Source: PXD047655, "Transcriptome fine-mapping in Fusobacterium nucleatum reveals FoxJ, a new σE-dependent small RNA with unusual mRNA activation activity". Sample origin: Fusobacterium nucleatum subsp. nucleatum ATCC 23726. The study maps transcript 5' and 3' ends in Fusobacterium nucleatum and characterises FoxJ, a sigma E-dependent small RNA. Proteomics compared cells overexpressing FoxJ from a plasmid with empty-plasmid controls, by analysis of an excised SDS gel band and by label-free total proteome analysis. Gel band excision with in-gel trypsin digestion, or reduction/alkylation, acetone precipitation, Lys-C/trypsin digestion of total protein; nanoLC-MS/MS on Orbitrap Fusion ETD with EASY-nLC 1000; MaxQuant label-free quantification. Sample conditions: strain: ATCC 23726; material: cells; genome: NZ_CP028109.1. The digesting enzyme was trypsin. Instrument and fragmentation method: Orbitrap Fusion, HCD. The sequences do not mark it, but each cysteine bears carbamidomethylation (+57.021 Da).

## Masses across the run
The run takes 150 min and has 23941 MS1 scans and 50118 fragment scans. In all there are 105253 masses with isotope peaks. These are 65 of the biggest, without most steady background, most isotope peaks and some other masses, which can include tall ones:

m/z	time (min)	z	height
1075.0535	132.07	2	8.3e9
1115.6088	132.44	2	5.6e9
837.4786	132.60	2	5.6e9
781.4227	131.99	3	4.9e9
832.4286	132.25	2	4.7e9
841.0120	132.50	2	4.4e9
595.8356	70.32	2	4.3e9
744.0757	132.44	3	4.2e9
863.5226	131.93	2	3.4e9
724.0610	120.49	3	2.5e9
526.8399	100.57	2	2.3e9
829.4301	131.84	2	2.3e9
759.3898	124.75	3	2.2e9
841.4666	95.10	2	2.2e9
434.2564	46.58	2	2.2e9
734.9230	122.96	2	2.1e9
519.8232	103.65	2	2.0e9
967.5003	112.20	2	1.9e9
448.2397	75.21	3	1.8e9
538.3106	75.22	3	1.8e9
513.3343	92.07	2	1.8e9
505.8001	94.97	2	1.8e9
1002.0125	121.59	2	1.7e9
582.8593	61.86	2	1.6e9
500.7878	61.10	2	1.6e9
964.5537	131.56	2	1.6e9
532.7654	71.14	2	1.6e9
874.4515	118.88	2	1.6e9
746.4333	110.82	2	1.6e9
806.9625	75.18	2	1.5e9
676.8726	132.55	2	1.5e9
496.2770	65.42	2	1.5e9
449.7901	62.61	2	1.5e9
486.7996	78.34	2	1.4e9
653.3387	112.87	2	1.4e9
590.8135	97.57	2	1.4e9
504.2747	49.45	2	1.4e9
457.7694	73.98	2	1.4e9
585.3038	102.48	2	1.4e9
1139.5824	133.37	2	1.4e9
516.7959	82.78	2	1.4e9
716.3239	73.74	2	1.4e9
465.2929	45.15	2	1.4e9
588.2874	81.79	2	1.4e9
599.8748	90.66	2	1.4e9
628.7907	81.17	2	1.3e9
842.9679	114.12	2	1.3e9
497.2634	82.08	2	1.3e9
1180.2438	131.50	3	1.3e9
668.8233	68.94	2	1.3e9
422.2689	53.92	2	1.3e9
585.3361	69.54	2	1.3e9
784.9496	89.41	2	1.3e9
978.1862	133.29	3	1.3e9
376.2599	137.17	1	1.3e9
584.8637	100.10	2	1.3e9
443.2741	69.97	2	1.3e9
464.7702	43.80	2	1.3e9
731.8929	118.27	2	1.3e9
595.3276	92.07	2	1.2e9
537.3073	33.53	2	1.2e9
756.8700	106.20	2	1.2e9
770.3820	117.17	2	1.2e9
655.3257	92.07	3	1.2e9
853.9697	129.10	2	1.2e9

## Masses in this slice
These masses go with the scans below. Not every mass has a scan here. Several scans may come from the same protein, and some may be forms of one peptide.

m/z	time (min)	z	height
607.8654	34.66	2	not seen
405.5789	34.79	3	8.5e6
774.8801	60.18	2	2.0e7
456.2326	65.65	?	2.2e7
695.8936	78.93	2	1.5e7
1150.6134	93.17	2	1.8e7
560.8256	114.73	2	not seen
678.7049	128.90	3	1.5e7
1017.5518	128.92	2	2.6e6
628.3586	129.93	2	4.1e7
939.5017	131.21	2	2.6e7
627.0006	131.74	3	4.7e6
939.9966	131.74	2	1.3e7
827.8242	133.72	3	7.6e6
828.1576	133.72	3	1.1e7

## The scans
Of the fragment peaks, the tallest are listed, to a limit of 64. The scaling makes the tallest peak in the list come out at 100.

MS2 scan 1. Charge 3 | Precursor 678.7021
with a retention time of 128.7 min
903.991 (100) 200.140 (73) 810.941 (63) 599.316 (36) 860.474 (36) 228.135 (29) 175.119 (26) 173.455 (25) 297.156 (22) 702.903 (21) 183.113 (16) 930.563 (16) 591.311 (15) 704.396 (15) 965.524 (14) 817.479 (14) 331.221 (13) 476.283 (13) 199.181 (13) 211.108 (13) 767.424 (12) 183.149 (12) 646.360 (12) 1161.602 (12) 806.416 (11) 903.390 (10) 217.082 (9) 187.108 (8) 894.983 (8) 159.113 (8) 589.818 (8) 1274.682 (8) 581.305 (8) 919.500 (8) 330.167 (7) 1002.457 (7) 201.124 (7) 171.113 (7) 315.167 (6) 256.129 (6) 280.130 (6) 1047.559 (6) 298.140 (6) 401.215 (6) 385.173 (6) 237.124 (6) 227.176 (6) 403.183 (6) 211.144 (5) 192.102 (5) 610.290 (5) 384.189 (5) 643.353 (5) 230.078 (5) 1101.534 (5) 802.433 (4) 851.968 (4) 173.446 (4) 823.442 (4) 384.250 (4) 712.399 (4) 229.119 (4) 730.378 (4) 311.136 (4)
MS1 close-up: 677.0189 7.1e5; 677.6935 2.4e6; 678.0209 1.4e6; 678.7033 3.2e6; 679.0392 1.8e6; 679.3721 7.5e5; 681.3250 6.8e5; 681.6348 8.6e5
Peak identities: 175.12 y1, 331.22 y2, 823.44 y6, 589.82 y9^2+, 646.36 y10^2+, 702.90 y11^2+, 767.42 y12^2+, 810.94 y13^2+, 860.47 y14^2+, 903.99 y15^2+, 228.14 b2, 315.17 b3, 643.35 y5-NH3, 806.42 y6-NH3, 919.50 y7-NH3, 1047.56 y8-NH3, 1161.60 y9-NH3, 581.31 y9-NH3^2+, 1274.68 y10-NH3, 802.43 y13-NH3^2+, 851.97 y14-NH3^2+, 894.98 y15-H2O^2+, 211.11 b2-NH3, 297.16 b3-H2O, 298.14 b3-NH3, 200.14 a2, 159.11 internal-SV-CO, 183.11 internal-LS-H2O, 187.11 internal-SV, 199.18 internal-IL-CO, 201.12 internal-LS, 217.08 internal-SE, 227.18 internal-IL, 229.12 internal-VE, 330.17 internal-SEI, 403.18 internal-SVSE
Proposed peptide: NLSVSEILNQIYTVERR (confidence 0.99)
Source protein: Probable dual-specificity RNA methyltransferase RlmN (rlmN, Q8RFZ9)

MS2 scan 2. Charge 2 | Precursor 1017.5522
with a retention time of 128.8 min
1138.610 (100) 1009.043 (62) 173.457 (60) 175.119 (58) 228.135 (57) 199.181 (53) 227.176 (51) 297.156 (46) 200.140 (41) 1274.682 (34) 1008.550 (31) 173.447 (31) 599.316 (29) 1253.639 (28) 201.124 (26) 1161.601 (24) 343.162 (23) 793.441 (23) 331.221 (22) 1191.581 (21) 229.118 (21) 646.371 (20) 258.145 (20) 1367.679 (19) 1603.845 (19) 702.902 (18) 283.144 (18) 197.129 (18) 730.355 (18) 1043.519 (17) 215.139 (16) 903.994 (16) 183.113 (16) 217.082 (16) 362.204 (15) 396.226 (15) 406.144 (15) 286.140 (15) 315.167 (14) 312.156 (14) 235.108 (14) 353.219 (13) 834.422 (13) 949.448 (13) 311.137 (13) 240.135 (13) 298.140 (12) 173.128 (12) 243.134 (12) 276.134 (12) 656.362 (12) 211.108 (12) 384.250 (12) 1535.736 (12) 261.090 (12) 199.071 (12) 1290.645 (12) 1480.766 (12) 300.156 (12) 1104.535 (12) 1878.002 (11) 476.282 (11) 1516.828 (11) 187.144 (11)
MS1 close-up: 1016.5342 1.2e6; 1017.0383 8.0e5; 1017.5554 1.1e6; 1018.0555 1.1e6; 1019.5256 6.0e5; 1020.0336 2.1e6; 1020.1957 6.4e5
The same neutral mass as scan 1, in a different charge state and at about the same time. Shared peaks include that scan's b2, b3, y1, y2, y11^2+ and y15^2+.
Peak identities: 175.12 y1, 331.22 y2, 702.90 y11^2+, 903.99 y15^2+, 228.14 b2, 315.17 b3, 1161.60 y9-NH3, 1274.68 y10-NH3, 1516.83 y12-NH3, 1603.85 y13-NH3, 211.11 b2-NH3, 297.16 b3-H2O, 298.14 b3-NH3, 396.23 b4-H2O, 200.14 a2, 1008.55 prec-H2O^2+, 1009.04 prec-NH3^2+
Proposed peptide: NLSVSEILNQIYTVERR (confidence 0.90)
Source protein: Probable dual-specificity RNA methyltransferase RlmN (rlmN, Q8RFZ9)

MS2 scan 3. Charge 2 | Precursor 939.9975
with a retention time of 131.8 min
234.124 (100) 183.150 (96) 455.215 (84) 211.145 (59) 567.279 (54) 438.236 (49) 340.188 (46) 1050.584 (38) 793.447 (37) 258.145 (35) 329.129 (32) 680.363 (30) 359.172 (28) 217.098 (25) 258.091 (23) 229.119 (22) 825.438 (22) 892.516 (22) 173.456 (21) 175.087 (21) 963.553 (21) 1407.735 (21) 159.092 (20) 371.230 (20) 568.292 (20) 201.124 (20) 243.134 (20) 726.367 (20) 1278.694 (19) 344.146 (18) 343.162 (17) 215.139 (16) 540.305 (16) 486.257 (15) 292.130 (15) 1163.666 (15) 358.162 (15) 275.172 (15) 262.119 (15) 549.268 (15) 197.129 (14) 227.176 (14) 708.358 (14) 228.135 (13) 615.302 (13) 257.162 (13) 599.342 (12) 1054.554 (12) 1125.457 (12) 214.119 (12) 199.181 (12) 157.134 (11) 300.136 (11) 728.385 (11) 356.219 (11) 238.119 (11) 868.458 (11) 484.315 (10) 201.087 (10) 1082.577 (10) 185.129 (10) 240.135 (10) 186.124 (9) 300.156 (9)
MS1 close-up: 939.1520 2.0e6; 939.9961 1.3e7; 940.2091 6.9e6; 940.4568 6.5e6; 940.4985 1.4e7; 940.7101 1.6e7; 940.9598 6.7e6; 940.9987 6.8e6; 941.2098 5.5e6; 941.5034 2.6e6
Peak identities: 275.17 y2, 438.24 y3, 567.28 y4, 680.36 y5, 793.45 y6, 892.52 y7, 963.55 y8, 1050.58 y9, 1163.67 y10, 1278.69 y11, 1407.74 y12, 262.12 b2, 359.17 b3, 257.16 y2-H2O, 258.15 y2-NH3, 549.27 y4-H2O, 234.12 a2, 340.19 internal-PLE, 356.22 internal-LIE, 358.16 internal-LED, 371.23 internal-LSAV, 455.22 internal-PLED
Proposed peptide: NFPLEDLSAVLIEYQK (confidence 0.99)
Source protein: Probable dual-specificity RNA methyltransferase RlmN (rlmN, Q8RFZ9)

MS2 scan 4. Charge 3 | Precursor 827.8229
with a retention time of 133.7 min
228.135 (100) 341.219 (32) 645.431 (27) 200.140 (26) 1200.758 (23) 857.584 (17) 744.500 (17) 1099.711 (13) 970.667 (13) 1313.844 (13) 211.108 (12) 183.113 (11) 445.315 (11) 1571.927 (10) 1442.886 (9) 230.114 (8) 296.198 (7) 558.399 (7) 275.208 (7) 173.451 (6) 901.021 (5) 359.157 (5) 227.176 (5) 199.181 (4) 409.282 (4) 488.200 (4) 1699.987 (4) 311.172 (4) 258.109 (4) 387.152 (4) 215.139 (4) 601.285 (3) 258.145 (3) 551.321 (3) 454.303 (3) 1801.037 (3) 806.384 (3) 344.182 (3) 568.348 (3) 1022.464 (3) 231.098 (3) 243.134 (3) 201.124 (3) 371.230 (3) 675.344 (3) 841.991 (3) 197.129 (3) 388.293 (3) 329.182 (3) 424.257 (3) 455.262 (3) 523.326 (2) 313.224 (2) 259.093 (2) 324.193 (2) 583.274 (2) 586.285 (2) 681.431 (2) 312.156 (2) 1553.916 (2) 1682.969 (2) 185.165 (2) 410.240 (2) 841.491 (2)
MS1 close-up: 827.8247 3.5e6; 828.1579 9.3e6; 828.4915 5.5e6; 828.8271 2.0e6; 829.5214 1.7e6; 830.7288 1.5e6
Peak identities: 275.21 y2, 388.29 y3, 445.32 y4, 558.40 y5, 645.43 y6, 744.50 y7, 857.58 y8, 970.67 y9, 1099.71 y10, 1200.76 y11, 1313.84 y12, 1442.89 y13, 1571.93 y14, 1699.99 y15, 1801.04 y16, 901.02 y16^2+, 228.14 b2, 341.22 b3, 454.30 b4, 568.35 b5, 681.43 b6, 1553.92 y14-H2O, 1682.97 y15-NH3, 841.49 y15-H2O^2+, 841.99 y15-NH3^2+, 211.11 b2-NH3, 324.19 b3-NH3, 551.32 b5-NH3, 200.14 a2, 313.22 a3, 183.11 internal-SL-H2O, 197.13 internal-LT-H2O, 199.18 internal-IL-CO, 201.12 internal-SL, 215.14 internal-LT, 227.18 internal-IL, 230.11 internal-TQ, 231.10 internal-TE, 243.13 internal-EL, 258.11 internal-QE, 258.15 internal-SLG, 259.09 internal-EE, 311.17 internal-NLT-H2O, 329.18 internal-NLT, 344.18 internal-ELT, 359.16 internal-TQE, 371.23 internal-SLGL, 387.15 internal-QEE, 455.26 internal-NILN, 488.20 internal-TQEE
Proposed peptide: INILNLTQEELTELLVSLGLKK (confidence 0.99)
Source protein: Probable dual-specificity RNA methyltransferase RlmN (rlmN, Q8RFZ9)

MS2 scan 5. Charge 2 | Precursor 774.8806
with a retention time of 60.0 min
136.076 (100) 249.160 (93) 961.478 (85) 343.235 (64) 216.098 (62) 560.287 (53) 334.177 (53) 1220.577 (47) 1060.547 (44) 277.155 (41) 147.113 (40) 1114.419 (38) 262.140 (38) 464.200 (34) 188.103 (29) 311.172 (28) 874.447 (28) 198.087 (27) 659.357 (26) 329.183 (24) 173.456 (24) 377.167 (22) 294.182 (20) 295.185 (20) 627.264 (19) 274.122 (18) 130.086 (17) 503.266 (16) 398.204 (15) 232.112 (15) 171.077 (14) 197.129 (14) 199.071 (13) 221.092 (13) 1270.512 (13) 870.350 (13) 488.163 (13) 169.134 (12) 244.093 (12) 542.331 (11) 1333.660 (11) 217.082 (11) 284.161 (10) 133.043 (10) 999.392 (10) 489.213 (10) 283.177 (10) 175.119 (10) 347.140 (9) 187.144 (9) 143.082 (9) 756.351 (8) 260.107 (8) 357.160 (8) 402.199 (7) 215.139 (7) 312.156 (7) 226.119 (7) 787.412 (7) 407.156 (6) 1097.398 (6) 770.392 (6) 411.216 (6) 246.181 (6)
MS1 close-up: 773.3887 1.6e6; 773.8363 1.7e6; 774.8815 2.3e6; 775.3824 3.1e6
Peak identities: 147.11 y1, 246.18 y2, 343.24 y3, 503.27 y4, 560.29 y5, 659.36 y6, 787.41 y7, 874.45 y8, 961.48 y9, 1060.55 y10, 1220.58 y11, 1333.66 y12, 216.10 b2, 329.18 b3, 489.21 b4, 130.09 y1-NH3, 770.39 y7-NH3, 198.09 b2-H2O, 199.07 b2-NH3, 311.17 b3-H2O, 312.16 b3-NH3, 188.10 a2, 169.13 internal-PV-CO, 187.14 internal-TL-CO, 197.13 internal-PV, 215.14 internal-TL, 232.11 internal-CV-CO, 260.11 internal-CV, 274.12 internal-LC, 347.14 internal-CVS, 357.16 internal-CPV, 402.20 internal-VSSQ, 133.04 imm(C(cam))
Proposed peptide: NTLCVSSQVGCPVK (confidence 0.99)
Source protein: Probable dual-specificity RNA methyltransferase RlmN (rlmN, Q8RFZ9)

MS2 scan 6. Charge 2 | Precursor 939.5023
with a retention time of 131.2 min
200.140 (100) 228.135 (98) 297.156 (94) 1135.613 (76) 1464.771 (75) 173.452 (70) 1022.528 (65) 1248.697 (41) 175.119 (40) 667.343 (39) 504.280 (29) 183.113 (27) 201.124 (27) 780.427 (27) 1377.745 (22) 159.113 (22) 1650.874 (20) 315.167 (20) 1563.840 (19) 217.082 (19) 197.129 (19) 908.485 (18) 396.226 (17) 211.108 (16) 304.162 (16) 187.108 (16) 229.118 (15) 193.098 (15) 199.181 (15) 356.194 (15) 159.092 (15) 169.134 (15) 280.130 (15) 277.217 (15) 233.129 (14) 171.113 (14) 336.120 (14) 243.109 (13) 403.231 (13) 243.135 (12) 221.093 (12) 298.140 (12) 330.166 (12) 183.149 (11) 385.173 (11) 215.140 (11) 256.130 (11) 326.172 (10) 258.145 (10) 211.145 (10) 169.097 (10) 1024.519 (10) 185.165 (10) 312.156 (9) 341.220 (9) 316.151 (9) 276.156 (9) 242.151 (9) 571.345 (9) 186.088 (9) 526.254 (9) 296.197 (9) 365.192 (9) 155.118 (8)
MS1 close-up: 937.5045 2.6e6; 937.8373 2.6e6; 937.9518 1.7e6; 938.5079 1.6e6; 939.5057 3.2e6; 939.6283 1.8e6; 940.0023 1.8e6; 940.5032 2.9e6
Against scan 1, the neutral mass is about 156.09 Da lighter. Recurring here: that scan's b2, b3 and y1. Shifted by that mass: scan 1's y6 to 667.34 (y5 here).
Peak identities: 175.12 y1, 304.16 y2, 403.23 y3, 504.28 y4, 667.34 y5, 780.43 y6, 908.49 y7, 1022.53 y8, 1135.61 y9, 1248.70 y10, 1377.75 y11, 1464.77 y12, 1563.84 y13, 1650.87 y14, 228.14 b2, 315.17 b3, 211.11 b2-NH3, 297.16 b3-H2O, 298.14 b3-NH3, 396.23 b4-H2O, 200.14 a2, 159.11 internal-SV-CO, 169.10 internal-SV-H2O, 183.11 internal-LS-H2O, 187.11 internal-SV, 201.12 internal-LS, 215.14 internal-EI-CO, 217.08 internal-SE, 229.12 internal-VE, 242.15 internal-QI, 243.11 internal-NQ, 243.14 internal-EI, 312.16 internal-SEI-H2O, 316.15 internal-VSE, 330.17 internal-SEI, 341.22 internal-ILN, 356.19 internal-LNQ
Proposed peptide: NLSVSEILNQIYTVER (confidence 0.99)
Source protein: Probable dual-specificity RNA methyltransferase RlmN (rlmN, Q8RFZ9)

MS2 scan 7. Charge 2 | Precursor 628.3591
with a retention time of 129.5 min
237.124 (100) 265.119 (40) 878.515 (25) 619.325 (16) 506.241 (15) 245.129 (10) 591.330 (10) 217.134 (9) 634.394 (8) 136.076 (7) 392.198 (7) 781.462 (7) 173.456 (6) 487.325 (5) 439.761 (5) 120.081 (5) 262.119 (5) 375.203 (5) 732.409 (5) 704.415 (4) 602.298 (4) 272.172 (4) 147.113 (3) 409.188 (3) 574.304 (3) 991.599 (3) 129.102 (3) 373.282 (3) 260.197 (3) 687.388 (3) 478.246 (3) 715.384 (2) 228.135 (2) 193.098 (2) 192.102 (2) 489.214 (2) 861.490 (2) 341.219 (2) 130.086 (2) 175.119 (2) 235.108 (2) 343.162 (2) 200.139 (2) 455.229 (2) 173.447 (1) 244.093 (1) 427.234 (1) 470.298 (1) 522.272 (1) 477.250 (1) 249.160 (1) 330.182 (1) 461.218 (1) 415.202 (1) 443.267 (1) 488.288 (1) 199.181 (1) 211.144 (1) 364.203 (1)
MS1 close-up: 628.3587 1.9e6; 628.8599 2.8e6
Peak identities: 147.11 y1, 260.20 y2, 373.28 y3, 487.33 y4, 634.39 y5, 781.46 y6, 878.52 y7, 439.76 y7^2+, 991.60 y8, 265.12 b2, 129.10 y1-H2O, 130.09 y1-NH3, 470.30 y4-NH3, 861.49 y7-NH3, 237.12 a2, 200.14 internal-NL-CO, 211.14 internal-IP, 217.13 internal-PF-CO, 228.14 internal-NL, 245.13 internal-PF, 262.12 internal-FN, 341.22 internal-NLL, 375.20 internal-FNL, 392.20 internal-PFF, 409.19 internal-FFN, 488.29 internal-FNLL, 506.24 internal-PFFN, 522.27 internal-FFNL, 619.33 internal-PFFNL, 732.41 internal-PFFNLL, 120.08 imm(F), 136.08 imm(Y)
Proposed peptide: TYIPFFNLLK (confidence 0.99)
Source protein: Probable dual-specificity RNA methyltransferase RlmN (rlmN, Q8RFZ9)

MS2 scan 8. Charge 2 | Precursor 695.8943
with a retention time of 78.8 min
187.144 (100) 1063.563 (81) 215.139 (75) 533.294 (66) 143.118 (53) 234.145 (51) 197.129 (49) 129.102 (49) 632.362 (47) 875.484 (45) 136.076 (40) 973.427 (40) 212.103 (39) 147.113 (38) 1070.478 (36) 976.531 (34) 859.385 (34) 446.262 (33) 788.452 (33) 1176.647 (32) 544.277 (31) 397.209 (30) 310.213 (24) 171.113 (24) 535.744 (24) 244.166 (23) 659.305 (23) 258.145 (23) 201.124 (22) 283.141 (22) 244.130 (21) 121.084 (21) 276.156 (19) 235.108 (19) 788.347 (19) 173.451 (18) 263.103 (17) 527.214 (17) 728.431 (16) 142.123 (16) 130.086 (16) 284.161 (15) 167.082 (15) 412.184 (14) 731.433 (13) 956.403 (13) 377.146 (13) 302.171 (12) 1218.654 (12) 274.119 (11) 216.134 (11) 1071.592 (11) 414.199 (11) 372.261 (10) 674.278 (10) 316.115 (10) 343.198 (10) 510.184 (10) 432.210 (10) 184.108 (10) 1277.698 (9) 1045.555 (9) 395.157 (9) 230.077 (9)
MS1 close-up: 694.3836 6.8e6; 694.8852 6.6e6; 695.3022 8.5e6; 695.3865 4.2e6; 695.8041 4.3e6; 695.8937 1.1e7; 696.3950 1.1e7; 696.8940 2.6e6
Peak identities: 147.11 y1, 276.16 y2, 446.26 y4, 533.29 y5, 632.36 y6, 731.43 y7, 788.45 y8, 875.48 y9, 976.53 y10, 1063.56 y11, 1176.65 y12, 1277.70 y13, 215.14 b2, 129.10 y1-H2O, 130.09 y1-NH3, 258.15 y2-H2O, 1045.56 y11-H2O, 197.13 b2-H2O, 310.21 b3-H2O, 187.14 a2, 143.12 internal-GI-CO, 171.11 internal-GI, 201.12 internal-IS, 244.13 internal-SGV, 284.16 internal-TIS-H2O, 302.17 internal-TIS, 343.20 internal-SGVV
Proposed peptide: ITISTSGVVSGIEK (confidence 0.99)
Source protein: Probable dual-specificity RNA methyltransferase RlmN (rlmN, Q8RFZ9)
Probably mixed in: GDFPNAEDFYSK, 2+, precursor 695.30. Ions: 234.15 y2, 397.21 y3, 544.28 y4, 659.31 y5, 788.35 y6, 859.39 y7, 973.43 y8, 1070.48 y9

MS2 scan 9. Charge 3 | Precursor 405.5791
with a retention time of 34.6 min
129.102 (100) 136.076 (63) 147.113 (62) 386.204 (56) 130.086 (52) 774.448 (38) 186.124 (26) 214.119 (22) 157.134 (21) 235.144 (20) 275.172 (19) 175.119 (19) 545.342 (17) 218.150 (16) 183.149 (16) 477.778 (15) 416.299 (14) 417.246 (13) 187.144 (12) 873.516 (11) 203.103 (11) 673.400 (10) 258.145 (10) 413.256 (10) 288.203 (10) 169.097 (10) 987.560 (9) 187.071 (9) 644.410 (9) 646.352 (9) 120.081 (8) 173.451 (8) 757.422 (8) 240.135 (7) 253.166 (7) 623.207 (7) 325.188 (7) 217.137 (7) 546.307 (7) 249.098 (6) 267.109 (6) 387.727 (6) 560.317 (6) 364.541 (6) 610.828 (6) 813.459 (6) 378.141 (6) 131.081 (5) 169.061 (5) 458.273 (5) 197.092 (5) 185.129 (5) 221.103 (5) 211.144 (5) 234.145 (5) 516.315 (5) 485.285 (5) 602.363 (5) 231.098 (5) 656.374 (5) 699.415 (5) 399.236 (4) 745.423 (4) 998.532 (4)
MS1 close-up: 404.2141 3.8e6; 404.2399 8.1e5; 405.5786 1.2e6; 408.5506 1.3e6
Peak identities: 147.11 y1, 560.32 y4, 673.40 y5, 774.45 y6, 387.73 y6^2+, 873.52 y7, 987.56 y8, 129.10 y1-H2O, 130.09 y1-NH3, 258.15 y2-H2O, 386.20 y3-H2O, 656.37 y5-NH3, 757.42 y6-NH3, 211.14 b2-NH3, 325.19 b3-NH3
Proposed peptide: KVNVTLRQEK (confidence 0.99)
Source protein: Probable dual-specificity RNA methyltransferase RlmN (rlmN, Q8RFZ9)

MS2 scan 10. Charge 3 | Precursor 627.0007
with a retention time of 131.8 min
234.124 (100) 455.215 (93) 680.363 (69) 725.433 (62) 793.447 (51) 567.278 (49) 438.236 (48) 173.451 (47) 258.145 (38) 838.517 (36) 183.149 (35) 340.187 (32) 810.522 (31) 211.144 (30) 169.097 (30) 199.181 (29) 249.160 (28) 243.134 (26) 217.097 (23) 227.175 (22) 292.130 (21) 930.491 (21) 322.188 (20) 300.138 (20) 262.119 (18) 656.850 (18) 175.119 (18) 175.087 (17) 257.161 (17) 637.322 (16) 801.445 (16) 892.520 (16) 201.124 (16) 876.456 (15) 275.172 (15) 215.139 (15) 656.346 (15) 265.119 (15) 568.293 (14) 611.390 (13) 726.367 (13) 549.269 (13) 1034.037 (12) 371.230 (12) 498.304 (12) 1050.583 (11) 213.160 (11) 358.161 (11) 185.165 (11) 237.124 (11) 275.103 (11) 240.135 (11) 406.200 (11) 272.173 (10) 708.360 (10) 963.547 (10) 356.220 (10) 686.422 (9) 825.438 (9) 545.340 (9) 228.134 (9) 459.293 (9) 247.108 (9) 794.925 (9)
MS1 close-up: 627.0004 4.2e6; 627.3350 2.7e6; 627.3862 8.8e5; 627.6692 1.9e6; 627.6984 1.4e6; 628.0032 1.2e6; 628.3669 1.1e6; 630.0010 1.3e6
Same neutral mass as scan 3, in a different charge state and at about the same time. Shared peaks include that scan's y2, y3, y4, y5, y6, y7, y8 and y9.
Peak identities: 275.17 y2, 438.24 y3, 567.28 y4, 680.36 y5, 793.45 y6, 892.52 y7, 963.55 y8, 1050.58 y9, 262.12 b2, 257.16 y2-H2O, 258.15 y2-NH3, 549.27 y4-H2O, 234.12 a2, 340.19 internal-PLE, 356.22 internal-LIE, 358.16 internal-LED, 371.23 internal-LSAV, 406.20 internal-IEY, 455.22 internal-PLED
Proposed peptide: NFPLEDLSAVLIEYQK (confidence 0.99)
Source protein: Probable dual-specificity RNA methyltransferase RlmN (rlmN, Q8RFZ9)

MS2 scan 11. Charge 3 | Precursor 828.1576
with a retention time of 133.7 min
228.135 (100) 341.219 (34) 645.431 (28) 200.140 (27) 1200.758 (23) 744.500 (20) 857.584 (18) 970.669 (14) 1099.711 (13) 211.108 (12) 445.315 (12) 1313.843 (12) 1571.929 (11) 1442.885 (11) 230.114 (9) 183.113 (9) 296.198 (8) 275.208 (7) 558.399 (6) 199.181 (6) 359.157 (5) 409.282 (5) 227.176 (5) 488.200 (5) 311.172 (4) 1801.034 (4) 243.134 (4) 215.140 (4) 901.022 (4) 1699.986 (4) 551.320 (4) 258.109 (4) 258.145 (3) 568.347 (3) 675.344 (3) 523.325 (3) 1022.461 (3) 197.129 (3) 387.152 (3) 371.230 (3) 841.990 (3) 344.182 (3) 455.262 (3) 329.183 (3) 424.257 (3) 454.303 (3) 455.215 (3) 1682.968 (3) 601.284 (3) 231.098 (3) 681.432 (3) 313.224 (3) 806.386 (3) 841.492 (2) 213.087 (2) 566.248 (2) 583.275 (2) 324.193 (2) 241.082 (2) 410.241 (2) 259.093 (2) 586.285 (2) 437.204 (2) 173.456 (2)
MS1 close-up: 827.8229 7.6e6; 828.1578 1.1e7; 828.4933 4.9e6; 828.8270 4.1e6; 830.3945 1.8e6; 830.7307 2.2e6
Peak identities: 275.21 y2, 445.32 y4, 558.40 y5, 645.43 y6, 744.50 y7, 857.58 y8, 970.67 y9, 1099.71 y10, 1200.76 y11, 1313.84 y12, 1442.89 y13, 1571.93 y14, 1699.99 y15, 1801.03 y16, 901.02 y16^2+, 228.14 b2, 341.22 b3, 454.30 b4, 568.35 b5, 681.43 b6, 1682.97 y15-NH3, 841.49 y15-H2O^2+, 841.99 y15-NH3^2+, 211.11 b2-NH3, 324.19 b3-NH3, 551.32 b5-NH3, 200.14 a2, 313.22 a3, 197.13 internal-LT-H2O, 199.18 internal-IL-CO, 213.09 internal-TE-H2O, 215.14 internal-LT, 227.18 internal-IL, 230.11 internal-TQ, 231.10 internal-TE, 241.08 internal-EE-H2O, 243.13 internal-EL, 258.11 internal-QE, 258.15 internal-SLG, 259.09 internal-EE, 311.17 internal-NLT-H2O, 329.18 internal-NLT, 344.18 internal-ELT, 359.16 internal-TQE, 371.23 internal-SLGL, 387.15 internal-QEE, 455.26 internal-NILN, 488.20 internal-TQEE
Proposed peptide: INILNLTQEELTELLVSLGLKK picked at isotope +1 (confidence 0.99)
Source protein: Probable dual-specificity RNA methyltransferase RlmN (rlmN, Q8RFZ9)

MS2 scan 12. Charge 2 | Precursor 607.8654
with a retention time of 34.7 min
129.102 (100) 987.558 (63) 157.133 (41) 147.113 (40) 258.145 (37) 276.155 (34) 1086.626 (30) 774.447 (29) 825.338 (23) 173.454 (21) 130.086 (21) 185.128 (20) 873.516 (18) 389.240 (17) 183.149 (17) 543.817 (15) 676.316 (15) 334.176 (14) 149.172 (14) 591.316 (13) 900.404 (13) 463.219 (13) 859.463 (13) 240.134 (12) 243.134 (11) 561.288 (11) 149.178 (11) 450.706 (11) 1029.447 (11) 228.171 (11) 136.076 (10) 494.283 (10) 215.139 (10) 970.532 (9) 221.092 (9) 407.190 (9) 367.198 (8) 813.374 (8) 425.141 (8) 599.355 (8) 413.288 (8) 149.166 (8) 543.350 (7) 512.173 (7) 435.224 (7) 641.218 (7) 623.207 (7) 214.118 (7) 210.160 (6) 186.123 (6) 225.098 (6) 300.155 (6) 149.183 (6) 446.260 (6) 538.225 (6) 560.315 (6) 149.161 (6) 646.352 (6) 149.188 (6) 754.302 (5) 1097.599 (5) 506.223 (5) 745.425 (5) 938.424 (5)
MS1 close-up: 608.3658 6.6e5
Same neutral mass as scan 9, in a different charge state and at about the same time. Recurring here: that scan's y1, y4, y6, y7 and y8.
Peak identities: 147.11 y1, 276.16 y2, 560.32 y4, 774.45 y6, 873.52 y7, 987.56 y8, 494.28 y8^2+, 1086.63 y9, 543.82 y9^2+, 228.17 b2, 129.10 y1-H2O, 130.09 y1-NH3, 258.15 y2-H2O, 970.53 y8-NH3, 210.16 b2-H2O, 599.36 prec-NH3^2+
Proposed peptide: KVNVTLRQEK (confidence 0.99)
Source protein: Probable dual-specificity RNA methyltransferase RlmN (rlmN, Q8RFZ9)
Probably mixed in: ALESHDGDIEK, 2+, precursor 607.29. Ions: 185.13 b2, 389.24 y3, 561.29 y5, 676.32 y6, 813.37 y7, 825.34 b8, 900.40 y8, 938.42 b9, 1029.45 y9

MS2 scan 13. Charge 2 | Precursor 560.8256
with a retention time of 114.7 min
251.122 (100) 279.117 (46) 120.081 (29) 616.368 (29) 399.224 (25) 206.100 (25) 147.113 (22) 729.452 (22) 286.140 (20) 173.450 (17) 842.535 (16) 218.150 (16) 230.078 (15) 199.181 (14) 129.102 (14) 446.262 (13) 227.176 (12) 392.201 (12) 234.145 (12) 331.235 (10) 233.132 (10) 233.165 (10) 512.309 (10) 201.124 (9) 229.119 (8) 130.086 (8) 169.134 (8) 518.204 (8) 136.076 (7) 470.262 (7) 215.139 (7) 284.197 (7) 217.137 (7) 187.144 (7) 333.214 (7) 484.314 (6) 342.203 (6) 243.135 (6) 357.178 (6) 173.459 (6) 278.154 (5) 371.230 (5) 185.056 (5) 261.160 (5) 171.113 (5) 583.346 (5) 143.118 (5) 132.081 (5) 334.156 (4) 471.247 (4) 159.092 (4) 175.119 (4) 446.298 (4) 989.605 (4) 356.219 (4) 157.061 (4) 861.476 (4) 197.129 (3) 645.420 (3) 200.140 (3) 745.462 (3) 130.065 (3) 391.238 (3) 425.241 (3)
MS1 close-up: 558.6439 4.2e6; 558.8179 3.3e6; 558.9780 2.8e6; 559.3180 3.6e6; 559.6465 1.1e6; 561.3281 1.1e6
Peak identities: 147.11 y1, 218.15 y2, 331.24 y3, 446.26 y4, 616.37 y6, 729.45 y7, 842.54 y8, 989.61 y9, 279.12 b2, 392.20 b3, 129.10 y1-H2O, 130.09 y1-NH3, 200.14 y2-H2O, 201.12 y2-NH3, 251.12 a2, 143.12 internal-LG-CO, 171.11 internal-LG, 199.18 internal-LL-CO, 227.18 internal-LL, 229.12 internal-ID, 233.17 internal-FL-CO, 261.16 internal-FL, 284.20 internal-LLG, 286.14 internal-GID, 342.20 internal-IDI, 399.22 internal-LGID, 120.08 imm(F)
Proposed peptide: MFLLGIDIAK (confidence 0.99)
Source protein: Transposase (HMPREF0397_1979, D5RFJ4)

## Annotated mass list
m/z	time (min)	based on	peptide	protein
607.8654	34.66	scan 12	KVNVTLRQEK	rlmN
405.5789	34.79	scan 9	KVNVTLRQEK	rlmN
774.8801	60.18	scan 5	NTLCVSSQVGCPVK	rlmN
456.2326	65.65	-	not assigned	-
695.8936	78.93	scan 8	ITISTSGVVSGIEK	rlmN
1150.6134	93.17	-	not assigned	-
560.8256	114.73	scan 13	MFLLGIDIAK	Transposase (D5RFJ4)
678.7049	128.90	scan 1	NLSVSEILNQIYTVERR	rlmN
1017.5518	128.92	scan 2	NLSVSEILNQIYTVERR	rlmN
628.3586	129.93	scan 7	TYIPFFNLLK	rlmN
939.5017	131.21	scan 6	NLSVSEILNQIYTVER	rlmN
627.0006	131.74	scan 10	NFPLEDLSAVLIEYQK	rlmN
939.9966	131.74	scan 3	NFPLEDLSAVLIEYQK	rlmN
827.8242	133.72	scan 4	INILNLTQEELTELLVSLGLKK	rlmN
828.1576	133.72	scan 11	INILNLTQEELTELLVSLGLKK picked at isotope +1	rlmN

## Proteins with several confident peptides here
- Scans 1, 2, 3, 4, 5, 6, 7, 8, 9, 10, 11 and 12: 8 peptides of Probable dual-specificity RNA methyltransferase RlmN (rlmN, Q8RFZ9). These scans cover residues 6-27, 63-72, 111-124, 138-154, 200-213, 244-259 and 329-338 of its 358 residues.